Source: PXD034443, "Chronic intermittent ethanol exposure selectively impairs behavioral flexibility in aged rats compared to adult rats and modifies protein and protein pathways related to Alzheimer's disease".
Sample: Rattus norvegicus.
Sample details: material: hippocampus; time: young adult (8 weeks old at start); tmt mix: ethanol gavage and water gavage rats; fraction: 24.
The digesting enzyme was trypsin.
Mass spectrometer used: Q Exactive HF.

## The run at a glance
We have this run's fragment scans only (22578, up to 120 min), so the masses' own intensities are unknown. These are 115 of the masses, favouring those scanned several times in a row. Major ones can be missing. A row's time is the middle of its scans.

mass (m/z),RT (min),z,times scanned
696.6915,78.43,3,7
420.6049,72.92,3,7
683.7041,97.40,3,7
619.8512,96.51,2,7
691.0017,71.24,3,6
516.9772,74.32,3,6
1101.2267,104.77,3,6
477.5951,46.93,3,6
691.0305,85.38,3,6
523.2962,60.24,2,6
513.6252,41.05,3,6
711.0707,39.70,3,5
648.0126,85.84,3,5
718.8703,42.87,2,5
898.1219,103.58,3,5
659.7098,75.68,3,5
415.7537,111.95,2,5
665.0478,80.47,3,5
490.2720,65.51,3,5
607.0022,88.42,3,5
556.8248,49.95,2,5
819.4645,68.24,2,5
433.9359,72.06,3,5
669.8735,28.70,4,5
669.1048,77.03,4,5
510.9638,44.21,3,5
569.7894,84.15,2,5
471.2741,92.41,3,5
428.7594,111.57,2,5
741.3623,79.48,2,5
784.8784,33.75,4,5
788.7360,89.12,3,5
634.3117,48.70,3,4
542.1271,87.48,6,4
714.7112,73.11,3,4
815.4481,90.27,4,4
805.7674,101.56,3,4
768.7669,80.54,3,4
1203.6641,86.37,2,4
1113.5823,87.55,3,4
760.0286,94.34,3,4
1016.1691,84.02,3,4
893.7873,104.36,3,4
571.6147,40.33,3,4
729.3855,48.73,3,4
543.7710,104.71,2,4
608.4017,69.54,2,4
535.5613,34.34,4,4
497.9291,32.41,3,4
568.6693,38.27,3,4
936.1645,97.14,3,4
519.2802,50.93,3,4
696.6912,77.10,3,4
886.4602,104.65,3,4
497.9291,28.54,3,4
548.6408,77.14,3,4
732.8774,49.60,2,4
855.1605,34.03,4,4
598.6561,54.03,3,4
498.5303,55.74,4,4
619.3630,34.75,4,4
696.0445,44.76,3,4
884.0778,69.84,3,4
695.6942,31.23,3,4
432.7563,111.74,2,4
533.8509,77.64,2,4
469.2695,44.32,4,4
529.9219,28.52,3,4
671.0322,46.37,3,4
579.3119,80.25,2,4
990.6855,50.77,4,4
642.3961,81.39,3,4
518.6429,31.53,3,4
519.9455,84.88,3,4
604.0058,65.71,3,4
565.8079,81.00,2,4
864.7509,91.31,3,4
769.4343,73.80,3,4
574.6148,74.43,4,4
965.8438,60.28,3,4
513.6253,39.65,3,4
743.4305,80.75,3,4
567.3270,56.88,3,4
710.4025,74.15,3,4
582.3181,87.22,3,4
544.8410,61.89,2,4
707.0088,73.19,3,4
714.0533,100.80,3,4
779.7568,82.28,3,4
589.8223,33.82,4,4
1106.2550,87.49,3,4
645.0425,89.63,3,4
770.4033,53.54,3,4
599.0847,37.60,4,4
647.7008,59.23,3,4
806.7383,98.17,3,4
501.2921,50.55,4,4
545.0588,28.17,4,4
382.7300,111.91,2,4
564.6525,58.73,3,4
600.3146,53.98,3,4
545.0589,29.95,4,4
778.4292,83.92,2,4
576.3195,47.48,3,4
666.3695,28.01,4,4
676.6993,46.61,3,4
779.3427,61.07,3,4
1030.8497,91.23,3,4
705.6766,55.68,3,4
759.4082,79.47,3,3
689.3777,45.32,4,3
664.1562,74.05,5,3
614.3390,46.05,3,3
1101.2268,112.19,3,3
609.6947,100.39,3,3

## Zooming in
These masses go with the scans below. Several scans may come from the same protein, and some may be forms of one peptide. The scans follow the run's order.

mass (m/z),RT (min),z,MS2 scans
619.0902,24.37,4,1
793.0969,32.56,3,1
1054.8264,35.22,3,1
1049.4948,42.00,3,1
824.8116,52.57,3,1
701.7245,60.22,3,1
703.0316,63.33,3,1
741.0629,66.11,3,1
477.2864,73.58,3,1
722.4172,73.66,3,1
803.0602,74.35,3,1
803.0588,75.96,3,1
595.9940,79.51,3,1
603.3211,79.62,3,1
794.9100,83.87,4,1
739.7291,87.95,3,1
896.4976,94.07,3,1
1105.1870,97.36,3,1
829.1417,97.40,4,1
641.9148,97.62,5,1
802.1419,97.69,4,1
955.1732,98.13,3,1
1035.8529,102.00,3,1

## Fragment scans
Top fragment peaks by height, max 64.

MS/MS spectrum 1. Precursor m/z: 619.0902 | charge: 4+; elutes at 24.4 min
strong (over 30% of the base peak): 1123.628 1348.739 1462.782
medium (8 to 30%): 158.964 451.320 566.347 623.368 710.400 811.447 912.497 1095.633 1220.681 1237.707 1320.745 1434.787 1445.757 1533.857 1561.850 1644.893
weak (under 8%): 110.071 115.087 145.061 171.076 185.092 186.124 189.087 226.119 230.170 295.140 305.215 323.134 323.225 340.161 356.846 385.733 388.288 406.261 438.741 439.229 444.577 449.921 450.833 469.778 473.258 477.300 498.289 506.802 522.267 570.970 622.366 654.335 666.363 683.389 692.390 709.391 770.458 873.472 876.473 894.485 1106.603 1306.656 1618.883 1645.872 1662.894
Peptide matches: {"[+304.2071]-TAHRPAGQPQNVTTSGDK[+304.2071]": "99%"}
Source protein: ADP-ribosylation factor GTPase-activating protein 1 (Arfgap1, Q62848)
Ion assignments: y1 451.320, y2 566.347, y3 623.368, y4 710.400, y5 811.447, y6 912.497, b1 406.261, b2 477.300, b4 770.458, b4^2+ 385.733, b6^2+ 469.778, b7^2+ 498.289, b8 1123.628, b9 1220.681, b10 1348.739, b11 1462.782, b12 1561.850, b13 1662.894, y4-H2O 692.390, y6-H2O 894.485, b8-NH3 1106.603, b11-NH3 1445.757, b13-H2O 1644.893, b13-NH3 1645.872, b14-H2O^2+ 873.472, a8 1095.633, a10 1320.745, a11 1434.787, a12 1533.857, SG internal 145.061, TS-H2O internal 171.076, TS internal 189.087, QP internal 226.119, PQN internal 340.161, PQNV internal 439.229, immonium H 110.071, intact tag 305.215

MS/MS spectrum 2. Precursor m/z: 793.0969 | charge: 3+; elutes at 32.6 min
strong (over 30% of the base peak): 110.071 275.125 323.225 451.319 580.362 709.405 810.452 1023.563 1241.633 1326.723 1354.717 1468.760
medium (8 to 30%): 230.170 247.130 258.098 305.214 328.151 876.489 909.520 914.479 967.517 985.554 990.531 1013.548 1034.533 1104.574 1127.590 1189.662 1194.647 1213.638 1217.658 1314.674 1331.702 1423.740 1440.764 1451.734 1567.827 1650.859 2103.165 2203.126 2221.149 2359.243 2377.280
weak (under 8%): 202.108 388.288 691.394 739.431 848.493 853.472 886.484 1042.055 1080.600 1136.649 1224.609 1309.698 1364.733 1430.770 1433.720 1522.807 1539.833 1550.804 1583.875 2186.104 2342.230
Peptide matches: {"[+304.2071]-HHATYVNNLNVTEEK[+304.2071]": "99%"}
Source protein: Superoxide dismutase [Mn], mitochondrial (Sod2, P07895)
Ion assignments: y1 451.319, y2 580.362, y3 709.405, y4 810.452, y5 909.520, y6 1023.563, y7 1136.649, y9 1364.733, b5 914.479, b6 1013.548, b7 1127.590, b8 1241.633, b9 1354.717, b10 1468.760, b11 1567.827, y3-H2O 691.394, b8-NH3 1224.609, b10-NH3 1451.734, b11-NH3 1550.804, b12-H2O 1650.859, a5 886.484, a6 985.554, a8 1213.638, a9 1326.723, a10 1440.764, a11 1539.833, prec 2377.280, immonium H 110.071, intact tag 305.214

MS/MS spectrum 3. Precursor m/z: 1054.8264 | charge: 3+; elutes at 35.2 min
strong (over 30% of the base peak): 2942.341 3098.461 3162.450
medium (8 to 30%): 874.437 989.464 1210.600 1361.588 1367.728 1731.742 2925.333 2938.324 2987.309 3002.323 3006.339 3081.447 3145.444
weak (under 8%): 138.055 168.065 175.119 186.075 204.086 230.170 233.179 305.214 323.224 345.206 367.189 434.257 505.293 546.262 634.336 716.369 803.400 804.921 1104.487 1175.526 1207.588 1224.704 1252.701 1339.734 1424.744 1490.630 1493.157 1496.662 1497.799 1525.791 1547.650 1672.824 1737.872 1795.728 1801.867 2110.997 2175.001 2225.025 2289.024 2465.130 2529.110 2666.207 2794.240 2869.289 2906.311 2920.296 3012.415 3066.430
Peptide matches: {"[+304.2071]-EAEGK[+304.2071]EDGTM[+15.9949]EGEADDASGLGQGER": "99%"}
Source protein: FERM and PDZ domain-containing protein 4 (Frmpd4, A0A8I6ALA6)
Ion assignments: y1 175.119, y5 546.262, y7 716.369, y8 803.400, y9 874.437, y10 989.464, y11 1104.487, y12 1175.526, y14 1361.588, y15 1490.630, y18 1795.728, y22 2529.110, b1 434.257, b2 505.293, b3 634.336, b6 1252.701, b7 1367.728, b8 1424.744, b9 1525.791, b10 1672.824, b11 1801.867, b16 2289.024, y18-CH4SO 1731.742, y22-CH4SO 2465.130, b11-CH4SO 1737.872, b16-CH4SO 2225.025, a6 1224.704, a7 1339.734, a9 1497.799, prec 3162.450, intact tag 305.214

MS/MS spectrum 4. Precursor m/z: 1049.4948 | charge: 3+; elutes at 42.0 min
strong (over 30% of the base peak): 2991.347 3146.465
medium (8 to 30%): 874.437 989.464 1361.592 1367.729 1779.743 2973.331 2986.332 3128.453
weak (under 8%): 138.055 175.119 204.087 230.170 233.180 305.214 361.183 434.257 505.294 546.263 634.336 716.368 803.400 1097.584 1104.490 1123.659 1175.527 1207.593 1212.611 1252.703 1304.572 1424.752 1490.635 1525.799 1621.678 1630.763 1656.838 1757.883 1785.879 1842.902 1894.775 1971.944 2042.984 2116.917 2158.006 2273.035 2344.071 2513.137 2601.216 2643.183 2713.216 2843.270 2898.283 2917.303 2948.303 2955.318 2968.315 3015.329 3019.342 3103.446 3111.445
Relative to scan 3, this peptide measures about 15.99 Da lighter. Shared peaks include that scan's y7, y8, y9, y10, y11, y12, y14 and y15. Shifted by that mass: that scan's b10 to 1656.838, b11 to 1785.879, b16 to 2273.035, y18 to 1779.743, y22 to 2513.137.
Peptide matches: {"[+304.2071]-EAEGK[+304.2071]EDGTMEGEADDASGLGQGER": "99%"}
Source protein: FERM and PDZ domain-containing protein 4 (Frmpd4, A0A8I6ALA6)
Ion assignments: y1 175.119, y3 361.183, y5 546.263, y7 716.368, y8 803.400, y9 874.437, y10 989.464, y11 1104.490, y12 1175.527, y13 1304.572, y14 1361.592, y15 1490.635, y16 1621.678, y18 1779.743, y19 1894.775, y22 2513.137, y24 2713.216, b1 434.257, b2 505.294, b3 634.336, b5 1123.659, b6 1252.703, b7 1367.729, b8 1424.752, b9 1525.799, b10 1656.838, b11 1785.879, b12 1842.902, b13 1971.944, b14 2042.984, b15 2158.006, b16 2273.035, b17 2344.071, b20 2601.216, b24-NH3 2955.318, a11 1757.883, prec 3146.465, intact tag 305.214

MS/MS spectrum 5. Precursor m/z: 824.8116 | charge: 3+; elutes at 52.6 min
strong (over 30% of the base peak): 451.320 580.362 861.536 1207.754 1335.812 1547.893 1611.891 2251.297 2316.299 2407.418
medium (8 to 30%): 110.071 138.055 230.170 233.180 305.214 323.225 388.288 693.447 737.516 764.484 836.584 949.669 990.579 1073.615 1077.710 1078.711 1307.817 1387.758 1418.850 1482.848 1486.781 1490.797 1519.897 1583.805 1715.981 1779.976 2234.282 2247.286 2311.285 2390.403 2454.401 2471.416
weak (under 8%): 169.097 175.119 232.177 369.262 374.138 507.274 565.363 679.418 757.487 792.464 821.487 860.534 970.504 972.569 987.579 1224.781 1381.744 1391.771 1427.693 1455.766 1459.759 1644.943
Peptide matches: {"[+304.2071]-K[+304.2071]VIEEQM[+15.9949]EPALEK[+304.2071]": "99%"}
Source protein: Leucine-rich PPR motif-containing protein, mitochondrial (Lrpprc, Q5SGE0)
Ion assignments: y1 451.320, y2 580.362, y3 693.447, y4 764.484, y5 861.536, y6 990.579, b1 737.516, b1^2+ 369.262, b2 836.584, b3 949.669, b4 1078.711, b5 1207.754, b6 1335.812, b7 1482.848, b8 1611.891, b10 1779.976, y6-H2O 972.569, y7-CH4SO 1073.615, y10-CH4SO 1459.759, b7-CH4SO 1418.850, b8-CH4SO 1547.893, b9-CH4SO 1644.943, b10-CH4SO 1715.981, a6 1307.817, PA internal 169.097, M[+15.9949]EP internal 374.138, intact tag 305.214

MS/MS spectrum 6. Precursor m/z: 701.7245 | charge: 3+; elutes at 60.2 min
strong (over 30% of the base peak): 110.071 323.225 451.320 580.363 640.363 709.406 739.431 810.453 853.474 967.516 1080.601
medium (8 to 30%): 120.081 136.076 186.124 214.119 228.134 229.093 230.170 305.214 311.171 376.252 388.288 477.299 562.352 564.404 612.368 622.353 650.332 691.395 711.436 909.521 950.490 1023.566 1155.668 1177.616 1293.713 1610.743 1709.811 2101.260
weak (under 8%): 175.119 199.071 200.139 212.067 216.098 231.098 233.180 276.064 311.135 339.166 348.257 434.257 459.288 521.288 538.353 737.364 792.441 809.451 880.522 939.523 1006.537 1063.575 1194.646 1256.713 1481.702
Compared with scan 2, this peptide measures about 274.12 Da lighter. The peaks in common include that scan's y1, y2, y3, y4, y5 and y6. Moved by the same mass: that scan's b5 to 640.363 (b3 here), b6 to 739.431 (b4 here), b7 to 853.474 (b5 here), b8 to 967.516 (b6 here), b9 to 1080.601 (b7 here).
Peptide matches: {"[+304.2071]-ATYVNNLNVTEEK[+304.2071]": "99%"}
Source protein: Superoxide dismutase [Mn], mitochondrial (Sod2, P07895)
Ion assignments: y1 451.320, y2 580.363, y3 709.406, y4 810.453, y5 909.521, y6 1023.566, b1 376.252, b2 477.299, b3 640.363, b4 739.431, b5 853.474, b6 967.516, b7 1080.601, b8 1194.646, b9 1293.713, y2-H2O 562.352, y3-H2O 691.395, y4-H2O 792.441, y6-NH3 1006.537, b2-H2O 459.288, b3-H2O 622.353, b6-NH3 950.490, b7-NH3 1063.575, b8-NH3 1177.616, a1 348.257, a3 612.368, a4 711.436, a6 939.523, VN-CO internal 186.124, NL-CO internal 200.139, VN internal 214.119, NL internal 228.134, NN internal 229.093, TE internal 231.098, immonium Y 136.076, intact tag 305.214

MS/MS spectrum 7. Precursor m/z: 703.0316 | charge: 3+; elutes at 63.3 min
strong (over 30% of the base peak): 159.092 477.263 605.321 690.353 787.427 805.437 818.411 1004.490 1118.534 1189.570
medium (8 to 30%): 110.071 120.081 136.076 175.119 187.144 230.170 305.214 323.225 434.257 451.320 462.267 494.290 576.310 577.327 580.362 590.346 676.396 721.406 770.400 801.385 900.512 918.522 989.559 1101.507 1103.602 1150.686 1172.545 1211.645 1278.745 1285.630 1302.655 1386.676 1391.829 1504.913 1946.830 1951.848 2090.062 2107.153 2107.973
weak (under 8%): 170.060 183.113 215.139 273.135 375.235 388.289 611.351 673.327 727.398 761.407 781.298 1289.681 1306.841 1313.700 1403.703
Peptide matches: {"[+304.2071]-GDQVTLANWQNNSSLR": "99%"}
Source protein: Translation initiation factor eIF2B subunit delta (Eif2b4, Q63186)
Ion assignments: y1 175.119, y3 375.235, y4 462.267, y5 576.310, y6 690.353, y7 818.411, y8 1004.490, y9 1118.534, y10 1189.570, y11 1302.655, y12 1403.703, b2 477.263, b3 605.321, b5 805.437, b6 918.522, b7 989.559, b8 1103.602, b9 1289.681, y6-NH3 673.327, y7-NH3 801.385, y9-NH3 1101.507, y10-NH3 1172.545, y11-NH3 1285.630, y12-NH3 1386.676, b5-H2O 787.427, b6-H2O 900.512, a3 577.327, TL-CO internal 187.144, TL internal 215.139, immonium W 159.092, intact tag 305.214

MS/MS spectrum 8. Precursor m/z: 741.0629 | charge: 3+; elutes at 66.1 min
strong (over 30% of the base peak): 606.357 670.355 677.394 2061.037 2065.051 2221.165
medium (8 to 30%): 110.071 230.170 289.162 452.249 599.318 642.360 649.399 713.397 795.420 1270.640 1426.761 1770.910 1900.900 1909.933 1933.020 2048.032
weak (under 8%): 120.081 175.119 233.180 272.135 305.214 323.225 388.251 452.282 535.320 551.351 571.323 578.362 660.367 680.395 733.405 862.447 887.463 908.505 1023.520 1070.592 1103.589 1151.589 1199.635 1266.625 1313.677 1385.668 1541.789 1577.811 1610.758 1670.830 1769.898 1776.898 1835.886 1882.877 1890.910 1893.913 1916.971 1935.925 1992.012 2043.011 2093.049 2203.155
Peptide matches: {"[+304.2071]-FVEDLNESFK[+304.2071]DNR": "99%"}
Source protein: Protein disulfide-isomerase TMX3 (Tmx3, M0R402)
Ion assignments: y1 175.119, y2 289.162, y6 1070.592, y7 1199.635, y8 1313.677, y9 1426.761, y10 1541.789, y11 1670.830, y12 1769.898, b1 452.282, b2 551.351, b3 680.395, b4 795.420, b5 908.505, b7 1151.589, b11 1933.020, y2-NH3 272.135, prec 2221.165, immonium F 120.081, intact tag 305.214

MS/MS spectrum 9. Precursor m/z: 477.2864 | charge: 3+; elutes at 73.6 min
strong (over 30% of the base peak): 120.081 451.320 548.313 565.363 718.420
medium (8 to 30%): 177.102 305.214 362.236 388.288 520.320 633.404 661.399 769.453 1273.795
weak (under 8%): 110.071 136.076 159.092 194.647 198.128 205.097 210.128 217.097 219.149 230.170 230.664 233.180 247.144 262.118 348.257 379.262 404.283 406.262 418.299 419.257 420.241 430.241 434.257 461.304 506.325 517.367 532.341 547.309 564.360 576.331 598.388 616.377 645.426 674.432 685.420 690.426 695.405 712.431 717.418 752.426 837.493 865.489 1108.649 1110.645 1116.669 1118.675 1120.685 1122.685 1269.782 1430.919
Peptide matches: {"[+304.2071]-GWLGFNK[+304.2071]": "99%"}
Source protein: Superoxide dismutase [Mn], mitochondrial (Sod2, P07895)
Ion assignments: y1 451.320, y2 565.363, y3 712.431, y4 769.453, b1 362.236, b2 548.313, b3 661.399, b4 718.420, b5 865.489, y3-NH3 695.405, y4-NH3 752.426, a2 520.320, a3 633.404, a4 690.426, a5 837.493, GF-CO internal 177.102, GF internal 205.097, FN internal 262.118, immonium F 120.081, immonium W 159.092, intact tag 305.214

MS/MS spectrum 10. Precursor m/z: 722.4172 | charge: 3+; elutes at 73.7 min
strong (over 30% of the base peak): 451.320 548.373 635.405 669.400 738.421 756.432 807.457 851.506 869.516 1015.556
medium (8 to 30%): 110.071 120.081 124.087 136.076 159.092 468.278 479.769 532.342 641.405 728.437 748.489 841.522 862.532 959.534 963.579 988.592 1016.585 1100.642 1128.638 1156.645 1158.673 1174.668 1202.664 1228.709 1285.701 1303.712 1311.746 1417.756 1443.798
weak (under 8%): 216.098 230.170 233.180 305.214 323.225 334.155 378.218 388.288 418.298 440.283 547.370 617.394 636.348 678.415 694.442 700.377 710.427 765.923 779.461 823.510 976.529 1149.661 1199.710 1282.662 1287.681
Peptide matches: {"[+304.2071]-INHSIFWTNLSPK[+304.2071]": "99%"}
Source protein: Superoxide dismutase [Mn], mitochondrial (Sod2, P07895)
Ion assignments: y1 451.320, y2 548.373, y3 635.405, y4 748.489, y5 862.532, y6 963.579, y7 1149.661, b1 418.298, b2 532.342, b3 669.400, b4 756.432, b5 869.516, b6 1016.585, b7 1202.664, b8 1303.712, b9 1417.756, b10^2+ 765.923, y3-H2O 617.394, b4-H2O 738.421, b5-H2O 851.506, b8-H2O 1285.701, b9-H2O^2+ 700.377, a3 641.405, a4 728.437, a5 841.522, a6 988.592, a7 1174.668, TN internal 216.098, FW internal 334.155, immonium H 110.071, immonium F 120.081, immonium W 159.092, intact tag 305.214

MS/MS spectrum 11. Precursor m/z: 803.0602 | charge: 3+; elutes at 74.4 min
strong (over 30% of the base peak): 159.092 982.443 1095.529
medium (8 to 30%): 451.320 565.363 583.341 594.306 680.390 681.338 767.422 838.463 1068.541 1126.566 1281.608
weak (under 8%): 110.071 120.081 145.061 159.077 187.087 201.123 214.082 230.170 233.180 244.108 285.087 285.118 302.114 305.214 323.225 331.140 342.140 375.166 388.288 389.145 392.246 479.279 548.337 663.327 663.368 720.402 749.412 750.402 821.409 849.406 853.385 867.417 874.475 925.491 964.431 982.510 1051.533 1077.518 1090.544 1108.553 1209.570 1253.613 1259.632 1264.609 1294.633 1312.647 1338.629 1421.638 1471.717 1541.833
Peptide matches: {"[+304.2071]-SSDSWDIWGSGSASN[+0.9840]NK[+304.2071]": "98%"}
Source protein: ADP-ribosylation factor GTPase-activating protein 1 (Arfgap1, Q62848)
Ion assignments: y1 451.320, y2 565.363, y3 680.390, y4 767.422, y5 838.463, y6 925.491, y7 982.510, y9 1126.566, y10 1312.647, b1 392.246, b2 479.279, b3 594.306, b4 681.338, b5 867.417, b6 982.443, b7 1095.529, b8 1281.608, b9 1338.629, y2-NH3 548.337, y3-NH3 663.368, y4-H2O 749.412, y4-NH3 750.402, y8-H2O 1051.533, y9-H2O 1108.553, y10-H2O 1294.633, b4-H2O 663.327, b5-H2O 849.406, b6-H2O 964.431, b7-H2O 1077.518, a8 1253.613, GS internal 145.061, SA internal 159.077, WG internal 244.108, WD internal 302.114, WGS internal 331.140, DSW internal 389.145, immonium W 159.092, intact tag 305.214

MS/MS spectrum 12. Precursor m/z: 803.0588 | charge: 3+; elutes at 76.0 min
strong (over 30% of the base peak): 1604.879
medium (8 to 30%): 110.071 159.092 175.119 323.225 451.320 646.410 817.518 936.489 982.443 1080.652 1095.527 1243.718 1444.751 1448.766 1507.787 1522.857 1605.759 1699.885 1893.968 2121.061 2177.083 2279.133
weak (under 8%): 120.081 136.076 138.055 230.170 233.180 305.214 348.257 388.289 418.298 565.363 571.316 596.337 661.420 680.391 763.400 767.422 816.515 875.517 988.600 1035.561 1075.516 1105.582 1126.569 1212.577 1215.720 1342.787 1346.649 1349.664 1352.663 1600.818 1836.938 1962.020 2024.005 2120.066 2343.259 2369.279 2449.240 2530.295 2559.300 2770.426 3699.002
Same precursor as scan 11, but 2 min later. The peaks in common include scan 11's b6, b7, y1, y2, y3, y4 and y9.
Peptide matches: {"[+304.2071]-SSDSWDIWGSGSASN[+0.9840]NK[+304.2071]": "85%"}
Source protein: ADP-ribosylation factor GTPase-activating protein 1 (Arfgap1, Q62848)
Ion assignments: y1 451.320, y2 565.363, y3 680.391, y4 767.422, y9 1126.569, b6 982.443, b7 1095.527, immonium W 159.092, intact tag 305.214

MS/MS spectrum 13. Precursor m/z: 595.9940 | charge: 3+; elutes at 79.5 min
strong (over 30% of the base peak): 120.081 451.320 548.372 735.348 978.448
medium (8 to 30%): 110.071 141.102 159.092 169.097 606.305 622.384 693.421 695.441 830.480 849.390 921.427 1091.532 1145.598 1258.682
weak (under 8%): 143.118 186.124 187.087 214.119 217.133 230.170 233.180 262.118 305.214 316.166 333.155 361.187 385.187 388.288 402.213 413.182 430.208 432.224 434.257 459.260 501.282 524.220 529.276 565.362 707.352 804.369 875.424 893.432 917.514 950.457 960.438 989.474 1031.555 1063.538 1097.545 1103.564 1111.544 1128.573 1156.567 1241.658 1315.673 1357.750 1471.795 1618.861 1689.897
Peptide matches: {"[+304.2071]-EGDEWGIFPK[+304.2071]": "99%"}
Source protein: Peptidyl-prolyl cis-trans isomerase D (Ppid, Q6DGG0)
Ion assignments: y1 451.320, y2 548.372, y3 695.441, b1 434.257, b3 606.305, b4 735.348, b5 921.427, b6 978.448, b7 1091.532, b6-H2O 960.438, a4 707.352, a5 893.432, a6 950.457, a7 1063.538, immonium F 120.081, immonium W 159.092, intact tag 305.214

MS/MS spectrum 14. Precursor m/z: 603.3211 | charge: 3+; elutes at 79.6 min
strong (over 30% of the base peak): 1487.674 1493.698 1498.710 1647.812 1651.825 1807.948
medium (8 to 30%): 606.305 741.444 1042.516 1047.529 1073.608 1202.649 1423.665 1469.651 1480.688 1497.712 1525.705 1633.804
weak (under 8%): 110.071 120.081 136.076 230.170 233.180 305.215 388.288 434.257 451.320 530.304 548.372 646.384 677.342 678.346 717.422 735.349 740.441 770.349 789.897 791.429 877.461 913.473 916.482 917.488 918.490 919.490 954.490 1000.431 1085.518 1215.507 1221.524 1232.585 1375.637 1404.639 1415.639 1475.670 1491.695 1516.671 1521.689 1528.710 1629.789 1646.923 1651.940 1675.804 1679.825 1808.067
Peptide matches: no reliable match

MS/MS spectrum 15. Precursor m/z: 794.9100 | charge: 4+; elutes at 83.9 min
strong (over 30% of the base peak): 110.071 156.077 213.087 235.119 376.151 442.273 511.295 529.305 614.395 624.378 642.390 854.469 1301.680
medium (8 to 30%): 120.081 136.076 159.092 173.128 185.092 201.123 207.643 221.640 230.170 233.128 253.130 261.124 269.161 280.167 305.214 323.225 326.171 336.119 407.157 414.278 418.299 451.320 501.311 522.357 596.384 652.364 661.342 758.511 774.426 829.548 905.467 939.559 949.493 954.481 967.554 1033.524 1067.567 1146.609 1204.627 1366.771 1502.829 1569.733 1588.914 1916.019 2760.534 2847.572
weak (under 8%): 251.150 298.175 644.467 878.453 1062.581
Peptide matches: {"[+304.2071]-HSLPDLPYDYGALEPHINAQIMQLH": "90%"}
Source protein: Superoxide dismutase [Mn], mitochondrial (Sod2, P07895)
Ion assignments: y1 156.077, y2 269.161, y8 954.481, y9 1067.567, y10 1204.627, y11 1301.680, b1 442.273, b1^2+ 221.640, b2 529.305, b3 642.390, b5 854.469, b6 967.554, y2-H2O 251.150, b2-H2O 511.295, b3-H2O 624.378, a1 414.278, a2 501.311, a3 614.395, a6 939.559, SL-CO internal 173.128, PD-CO internal 185.092, SL internal 201.123, PD internal 213.087, PY-CO internal 233.128, PH internal 235.119, PY internal 261.124, SLP-H2O internal 280.167, SLP internal 298.175, LPD internal 326.171, DYG internal 336.119, PYD internal 376.151, DYGA internal 407.157, PHINAQ internal 661.342, immonium H 110.071, immonium Y 136.076, intact tag 305.214

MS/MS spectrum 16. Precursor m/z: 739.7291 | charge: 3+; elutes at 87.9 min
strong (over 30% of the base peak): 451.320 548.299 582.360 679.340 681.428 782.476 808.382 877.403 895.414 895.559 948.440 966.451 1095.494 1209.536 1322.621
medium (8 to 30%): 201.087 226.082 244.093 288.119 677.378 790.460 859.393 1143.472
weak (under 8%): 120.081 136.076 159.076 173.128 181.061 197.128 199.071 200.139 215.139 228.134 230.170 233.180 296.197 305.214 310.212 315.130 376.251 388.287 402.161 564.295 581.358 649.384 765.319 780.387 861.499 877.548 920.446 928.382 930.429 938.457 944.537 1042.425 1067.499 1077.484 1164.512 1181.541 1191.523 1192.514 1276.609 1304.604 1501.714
Peptide matches: {"[+304.2071]-AGDMESAENILTVMK[+304.2071]": "99%"}
Source protein: Leucine-rich PPR motif-containing protein, mitochondrial (Lrpprc, Q5SGE0)
Ion assignments: y1 451.320, y2 582.360, y3 681.428, y4 782.476, y5 895.559, b1 376.251, b3 548.299, b4 679.340, b5 808.382, b6 895.414, b7 966.451, b8 1095.494, b9 1209.536, b10 1322.621, y5-H2O 877.548, b6-H2O 877.403, b7-H2O 948.440, b8-H2O 1077.484, b9-H2O 1191.523, b9-NH3 1192.514, b10-H2O 1304.604, a5 780.387, a7 938.457, a8 1067.499, a9 1181.541, SA internal 159.076, LT-H2O internal 197.128, NI-CO internal 200.139, AE internal 201.087, LT internal 215.139, EN-H2O internal 226.082, NI internal 228.134, EN internal 244.093, ESA internal 288.119, AEN internal 315.130, SAEN internal 402.161, intact tag 305.214
Probable second peptide in the scan: [+304.2071]-DSGIIATLTNYSENMER, charge 3, m/z 740.04; its peaks: b3 564.295, b4 677.378, y6 765.319, b5 790.460, b6 861.499, y7 928.382, y8 1042.425, y9 1143.472

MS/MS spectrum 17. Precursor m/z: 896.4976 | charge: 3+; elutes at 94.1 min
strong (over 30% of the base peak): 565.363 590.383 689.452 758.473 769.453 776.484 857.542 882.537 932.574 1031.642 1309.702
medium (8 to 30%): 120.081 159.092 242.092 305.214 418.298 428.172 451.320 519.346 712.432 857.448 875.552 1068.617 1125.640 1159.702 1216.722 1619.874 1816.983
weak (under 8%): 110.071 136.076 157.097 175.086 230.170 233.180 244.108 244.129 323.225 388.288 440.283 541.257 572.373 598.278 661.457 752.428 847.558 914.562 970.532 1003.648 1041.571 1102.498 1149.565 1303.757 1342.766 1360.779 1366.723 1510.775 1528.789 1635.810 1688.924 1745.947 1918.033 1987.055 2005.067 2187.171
Compared with scan 9, this peptide measures about 1257.63 Da heavier. Recurring here: that scan's y1, y2, y3 and y4. Shifted by that mass: that scan's b1 to 1619.874 (b14 here).
Peptide matches: {"[+304.2071]-LTAVSVGVQGSGW[+15.9949]GWLGFNK[+304.2071]": "90%"}
Source protein: Superoxide dismutase [Mn], mitochondrial (Sod2, P07895)
Ion assignments: y1 451.320, y2 565.363, y3 712.432, y4 769.453, y5 882.537, y6 1068.617, y7 1125.640, y11 1528.789, b1 418.298, b2 519.346, b3 590.383, b4 689.452, b5 776.484, b6 875.552, b7 932.574, b8 1031.642, b9 1159.702, b10 1216.722, b11 1303.757, b12 1360.779, b14 1619.874, y4-NH3 752.428, y11-H2O 1510.775, b3-H2O 572.373, b5-H2O 758.473, b6-H2O 857.542, b7-H2O 914.562, b12-H2O 1342.766, a4 661.457, a6 847.558, a8 1003.648, VG internal 157.097, GW internal 244.108, SVG internal 244.129, immonium F 120.081, immonium W 159.092, intact tag 305.214

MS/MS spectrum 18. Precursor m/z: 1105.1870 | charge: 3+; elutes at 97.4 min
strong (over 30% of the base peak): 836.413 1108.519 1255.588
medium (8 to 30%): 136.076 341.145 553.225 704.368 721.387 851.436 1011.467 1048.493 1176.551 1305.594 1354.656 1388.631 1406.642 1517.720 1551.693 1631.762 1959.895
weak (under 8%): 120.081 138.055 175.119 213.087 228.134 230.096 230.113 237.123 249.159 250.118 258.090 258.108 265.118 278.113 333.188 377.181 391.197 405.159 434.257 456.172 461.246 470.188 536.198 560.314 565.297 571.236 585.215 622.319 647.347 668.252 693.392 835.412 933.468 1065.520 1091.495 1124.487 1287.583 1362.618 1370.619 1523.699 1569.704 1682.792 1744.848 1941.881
Peptide matches: {"[+304.2071]-EMGVDPDQETYINYVFPC[+57.0215]FGSVQSAR": "99%"}
Source protein: Leucine-rich PPR motif-containing protein, mitochondrial (Lrpprc, Q5SGE0)
Ion assignments: y1 175.119, y3 333.188, y4 461.246, y5 560.314, y6 647.347, y7 704.368, y8 851.436, y9 1011.467, y10 1108.519, y11 1255.588, y12 1354.656, y13 1517.720, y14 1631.762, y15 1744.848, b1 434.257, b2 565.297, b3 622.319, b4 721.387, b5 836.413, b6 933.468, b7 1048.493, b8 1176.551, b9 1305.594, b10 1406.642, b11 1569.704, b12 1682.792, b14 1959.895, y10-NH3 1091.495, b9-H2O 1287.583, b10-H2O 1388.631, b11-H2O 1551.693, b14-H2O 1941.881, a4 693.392, DP internal 213.087, IN internal 228.134, PC[+57.0215]-CO internal 230.096, QE-CO internal 230.113, TY-CO internal 237.123, NY-CO internal 250.118, PC[+57.0215] internal 258.090, QE internal 258.108, TY internal 265.118, NY internal 278.113, PDQ internal 341.145, NYV internal 377.181, YIN internal 391.197, FPC[+57.0215] internal 405.159, DPDQ internal 456.172, PDQE internal 470.188, PDQET internal 571.236, immonium F 120.081, immonium Y 136.076

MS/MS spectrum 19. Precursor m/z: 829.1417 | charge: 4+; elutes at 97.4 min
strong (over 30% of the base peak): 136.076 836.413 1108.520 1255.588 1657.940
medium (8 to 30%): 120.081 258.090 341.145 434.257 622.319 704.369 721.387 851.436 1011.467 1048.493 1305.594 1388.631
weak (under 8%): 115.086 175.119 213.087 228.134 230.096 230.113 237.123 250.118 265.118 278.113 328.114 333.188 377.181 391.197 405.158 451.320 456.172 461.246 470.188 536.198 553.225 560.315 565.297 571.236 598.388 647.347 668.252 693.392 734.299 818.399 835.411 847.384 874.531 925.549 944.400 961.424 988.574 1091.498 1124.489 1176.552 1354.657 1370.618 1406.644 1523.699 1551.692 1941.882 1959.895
Same neutral mass as scan 18, in a different charge state and at about the same time. Recurring here: scan 18's y5, y6, y7, y8, y9, y10, y11 and y12.
Peptide matches: {"[+304.2071]-EMGVDPDQETYINYVFPC[+57.0215]FGSVQSAR": "99%"}
Source protein: Leucine-rich PPR motif-containing protein, mitochondrial (Lrpprc, Q5SGE0)
Ion assignments: y1 175.119, y3 333.188, y4 461.246, y5 560.315, y6 647.347, y7 704.369, y8 851.436, y9 1011.467, y10 1108.520, y11 1255.588, y12 1354.657, b1 434.257, b2 565.297, b3 622.319, b4 721.387, b5 836.413, b7 1048.493, b8 1176.552, b9 1305.594, b10 1406.644, b14 1959.895, y10-NH3 1091.498, b5-H2O 818.399, b10-H2O 1388.631, b11-H2O 1551.692, b14-H2O 1941.882, a4 693.392, DP internal 213.087, IN internal 228.134, PC[+57.0215]-CO internal 230.096, TY-CO internal 237.123, NY-CO internal 250.118, PC[+57.0215] internal 258.090, TY internal 265.118, NY internal 278.113, DPD internal 328.114, PDQ internal 341.145, NYV internal 377.181, YIN internal 391.197, FPC[+57.0215] internal 405.158, DPDQ internal 456.172, PDQE internal 470.188, PDQET internal 571.236, PDQETY internal 734.299, immonium F 120.081, immonium Y 136.076

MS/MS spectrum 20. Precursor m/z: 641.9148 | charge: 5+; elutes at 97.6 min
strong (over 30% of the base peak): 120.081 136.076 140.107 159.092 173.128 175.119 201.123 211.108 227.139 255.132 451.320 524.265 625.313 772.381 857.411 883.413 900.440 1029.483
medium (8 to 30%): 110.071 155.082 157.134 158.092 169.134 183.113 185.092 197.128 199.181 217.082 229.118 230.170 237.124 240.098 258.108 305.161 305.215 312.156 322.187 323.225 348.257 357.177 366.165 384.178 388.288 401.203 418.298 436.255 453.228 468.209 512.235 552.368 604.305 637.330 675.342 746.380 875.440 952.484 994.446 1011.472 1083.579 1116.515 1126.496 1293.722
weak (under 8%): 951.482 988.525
Peptide matches: {"[+304.2071]-MSNWQGAIDSC[+57.0215]LEALEMDPSNTK[+304.2071]": "60%"}
Source protein: Peptidyl-prolyl cis-trans isomerase D (Ppid, Q6DGG0), if the peptide is right
Ion assignments: y1 451.320, y2 552.368, b1 436.255, b3 637.330, y8-H2O^2+ 604.305, immonium W 159.092, intact tag 305.215

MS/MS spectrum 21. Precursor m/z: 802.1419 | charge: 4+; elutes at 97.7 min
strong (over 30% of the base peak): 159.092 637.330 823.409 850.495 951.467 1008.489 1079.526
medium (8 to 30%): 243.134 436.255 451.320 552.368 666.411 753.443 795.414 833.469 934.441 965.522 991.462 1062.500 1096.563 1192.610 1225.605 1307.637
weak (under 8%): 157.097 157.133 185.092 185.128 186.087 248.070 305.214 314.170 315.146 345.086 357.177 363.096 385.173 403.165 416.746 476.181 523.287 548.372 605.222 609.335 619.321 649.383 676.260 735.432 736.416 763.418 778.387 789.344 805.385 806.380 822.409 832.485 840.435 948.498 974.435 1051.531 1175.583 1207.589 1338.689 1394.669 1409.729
Peptide matches: {"[+304.2071]-MSNWQGAIDSC[+57.0215]LEALEMDPSNTK[+304.2071]": "99%"}
Source protein: Peptidyl-prolyl cis-trans isomerase D (Ppid, Q6DGG0)
Ion assignments: y1 451.320, y2 552.368, y3 666.411, y4 753.443, y5 850.495, y6 965.522, y7 1096.563, y8 1225.605, y9 1338.689, y10 1409.729, b1 436.255, b2 523.287, b3 637.330, b4 823.409, b5 951.467, b6 1008.489, b7 1079.526, b8 1192.610, b9 1307.637, b10 1394.669, y3-NH3 649.383, y4-H2O 735.432, y4-NH3 736.416, y5-H2O 832.485, y5-NH3 833.469, y5-H2O^2+ 416.746, y6-NH3 948.498, y8-H2O 1207.589, b3-H2O 619.321, b4-NH3 806.380, b5-NH3 934.441, b6-NH3 991.462, b7-NH3 1062.500, b8-NH3 1175.583, a3 609.335, a4 795.414, a7 1051.531, PS-CO internal 157.097, AI-CO internal 157.133, PS internal 185.092, AI internal 185.128, QG internal 186.087, LE internal 243.134, SC[+57.0215] internal 248.070, LEA internal 314.170, WQ internal 315.146, DSC[+57.0215]-H2O internal 345.086, GAID internal 357.177, DSC[+57.0215] internal 363.096, C[+57.0215]LE internal 403.165, IDSC[+57.0215] internal 476.181, immonium W 159.092, intact tag 305.214

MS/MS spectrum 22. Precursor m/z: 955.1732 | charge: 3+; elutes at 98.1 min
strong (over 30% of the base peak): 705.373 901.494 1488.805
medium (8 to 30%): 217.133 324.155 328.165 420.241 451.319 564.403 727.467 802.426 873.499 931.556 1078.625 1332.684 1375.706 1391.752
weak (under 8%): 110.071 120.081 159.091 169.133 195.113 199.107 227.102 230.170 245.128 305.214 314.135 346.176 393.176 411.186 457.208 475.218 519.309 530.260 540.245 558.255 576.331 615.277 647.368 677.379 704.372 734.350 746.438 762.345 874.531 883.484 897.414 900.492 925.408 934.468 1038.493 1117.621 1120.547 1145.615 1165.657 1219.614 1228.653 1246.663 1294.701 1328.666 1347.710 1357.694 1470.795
Peptide matches: {"[+304.2071]-DVGEPVPFTEPPESFGFYIK[+304.2071]": "99%"}
Source protein: Leucine-rich PPR motif-containing protein, mitochondrial (Lrpprc, Q5SGE0)
Ion assignments: y1 451.319, y2 564.403, y3 727.467, y4 874.531, y5 931.556, y6 1078.625, y7 1165.657, y8 1294.701, y9 1391.752, y10 1488.805, b1 420.241, b2 519.309, b3 576.331, b4 705.373, b5 802.426, b6 901.494, b8 1145.615, b9 1246.663, b10 1375.706, y10-H2O 1470.795, b6-H2O 883.484, b9-H2O 1228.653, b10-H2O 1357.694, a4 677.379, a6 873.499, a8 1117.621, a10 1347.710, PP internal 195.113, EP-CO internal 199.107, PF-CO internal 217.133, EP internal 227.102, PF internal 245.128, PES internal 314.135, EPP internal 324.155, PFT-H2O internal 328.165, PFT internal 346.176, PPES internal 411.186, PFTE internal 475.218, PPESF internal 558.255, PPESFG internal 615.277, immonium F 120.081, intact tag 305.214

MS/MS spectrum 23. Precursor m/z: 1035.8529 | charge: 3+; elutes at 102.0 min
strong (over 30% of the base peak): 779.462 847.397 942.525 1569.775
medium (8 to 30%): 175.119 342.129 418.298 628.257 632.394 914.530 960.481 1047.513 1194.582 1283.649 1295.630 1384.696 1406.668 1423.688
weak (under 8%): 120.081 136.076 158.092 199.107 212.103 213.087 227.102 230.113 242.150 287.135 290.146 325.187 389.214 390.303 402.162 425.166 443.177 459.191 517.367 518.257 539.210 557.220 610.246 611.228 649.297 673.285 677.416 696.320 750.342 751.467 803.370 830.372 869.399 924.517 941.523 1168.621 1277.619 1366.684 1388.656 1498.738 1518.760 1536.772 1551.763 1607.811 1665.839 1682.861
Peptide matches: {"[+304.2071]-IVDFYPEDTNALQTFSIPTMEVDR": "99%"}
Source protein: Nuclear receptor 2C2-associated protein (Nr2c2ap, A0A8I6AI65)
Ion assignments: y1 175.119, y2 290.146, y3 389.214, y4 518.257, y5 649.297, y6 750.342, y7 847.397, y8 960.481, y9 1047.513, y10 1194.582, y11 1295.630, y12 1423.688, y13 1536.772, y14 1607.811, b1 418.298, b2 517.367, b3 632.394, b4 779.462, b5 942.525, b7 1168.621, b8 1283.649, b9 1384.696, b10 1498.738, b11 1569.775, b12 1682.861, y1-NH3 158.092, y7-NH3 830.372, y11-H2O 1277.619, y12-NH3 1406.668, y13-H2O 1518.760, b5-H2O 924.517, b9-H2O 1366.684, b11-H2O 1551.763, b12-NH3 1665.839, a1 390.303, a4 751.467, a5 914.530, PT internal 199.107, QT-H2O internal 212.103, PE internal 227.102, QT internal 230.113, LQ internal 242.150, TNA internal 287.135, PED internal 342.129, DTNA internal 402.162, PEDT internal 443.177, PTME internal 459.191, PEDTN internal 557.220, PEDTNA internal 628.257, PTMEVD internal 673.285, immonium F 120.081, immonium Y 136.076

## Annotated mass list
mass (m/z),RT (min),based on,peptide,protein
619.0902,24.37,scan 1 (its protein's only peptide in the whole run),[+304.2071]-TAHRPAGQPQNVTTSGDK[+304.2071],Arfgap1 (rests on one peptide)
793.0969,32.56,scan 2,[+304.2071]-HHATYVNNLNVTEEK[+304.2071],Sod2
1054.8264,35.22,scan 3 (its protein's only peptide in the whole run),[+304.2071]-EAEGK[+304.2071]EDGTM[+15.9949]EGEADDASGLGQGER,Frmpd4 (rests on one peptide)
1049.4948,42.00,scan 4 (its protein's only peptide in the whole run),[+304.2071]-EAEGK[+304.2071]EDGTMEGEADDASGLGQGER,Frmpd4 (rests on one peptide)
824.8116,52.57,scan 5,[+304.2071]-K[+304.2071]VIEEQM[+15.9949]EPALEK[+304.2071],Lrpprc
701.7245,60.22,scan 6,[+304.2071]-ATYVNNLNVTEEK[+304.2071],Sod2
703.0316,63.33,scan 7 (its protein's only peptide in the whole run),[+304.2071]-GDQVTLANWQNNSSLR,Eif2b4 (rests on one peptide)
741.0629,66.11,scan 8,[+304.2071]-FVEDLNESFK[+304.2071]DNR,Tmx3
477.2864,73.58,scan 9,[+304.2071]-GWLGFNK[+304.2071],Sod2
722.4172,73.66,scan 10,[+304.2071]-INHSIFWTNLSPK[+304.2071],Sod2
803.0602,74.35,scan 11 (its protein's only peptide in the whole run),[+304.2071]-SSDSWDIWGSGSASN[+0.9840]NK[+304.2071],Arfgap1 (rests on one peptide)
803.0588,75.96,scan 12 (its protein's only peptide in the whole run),[+304.2071]-SSDSWDIWGSGSASN[+0.9840]NK[+304.2071],Arfgap1 (rests on one peptide)
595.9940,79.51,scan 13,[+304.2071]-EGDEWGIFPK[+304.2071],Ppid
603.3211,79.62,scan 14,unknown,-
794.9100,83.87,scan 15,[+304.2071]-HSLPDLPYDYGALEPHINAQIMQLH,Sod2
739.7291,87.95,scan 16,[+304.2071]-AGDMESAENILTVMK[+304.2071],Lrpprc
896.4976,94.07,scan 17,[+304.2071]-LTAVSVGVQGSGW[+15.9949]GWLGFNK[+304.2071],Sod2
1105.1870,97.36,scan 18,[+304.2071]-EMGVDPDQETYINYVFPC[+57.0215]FGSVQSAR,Lrpprc
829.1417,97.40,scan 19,[+304.2071]-EMGVDPDQETYINYVFPC[+57.0215]FGSVQSAR,Lrpprc
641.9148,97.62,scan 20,[+304.2071]-MSNWQGAIDSC[+57.0215]LEALEMDPSNTK[+304.2071] (uncertain),"Ppid, if the peptide is right"
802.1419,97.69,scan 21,[+304.2071]-MSNWQGAIDSC[+57.0215]LEALEMDPSNTK[+304.2071],Ppid
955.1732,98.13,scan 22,[+304.2071]-DVGEPVPFTEPPESFGFYIK[+304.2071],Lrpprc
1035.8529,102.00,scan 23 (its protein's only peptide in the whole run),[+304.2071]-IVDFYPEDTNALQTFSIPTMEVDR,Nr2c2ap (rests on one peptide)

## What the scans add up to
- Scans 1, 11 and 12: 2 peptides of ADP-ribosylation factor GTPase-activating protein 1 (Arfgap1, Q62848). These scans cover residues 145-162 and 359-375 of its 415 residues.
- Scans 2, 6, 9, 10, 15 and 17: 6 peptides of Superoxide dismutase [Mn], mitochondrial (Sod2, P07895). These scans cover residues 26-50, 54-68, 96-108 and 135-154 of its 222 residues.
- Scans 5, 16, 18, 19 and 22: 4 peptides of Leucine-rich PPR motif-containing protein, mitochondrial (Lrpprc, Q5SGE0). These scans cover residues 244-258, 466-491, 1222-1234 and 1363-1382 of its 1392 residues.
- Scans 13 and 21: 2 peptides of Peptidyl-prolyl cis-trans isomerase D (Ppid, Q6DGG0). These scans cover residues 186-195 and 286-308 of its 370 residues. Scan 20 may belong here too.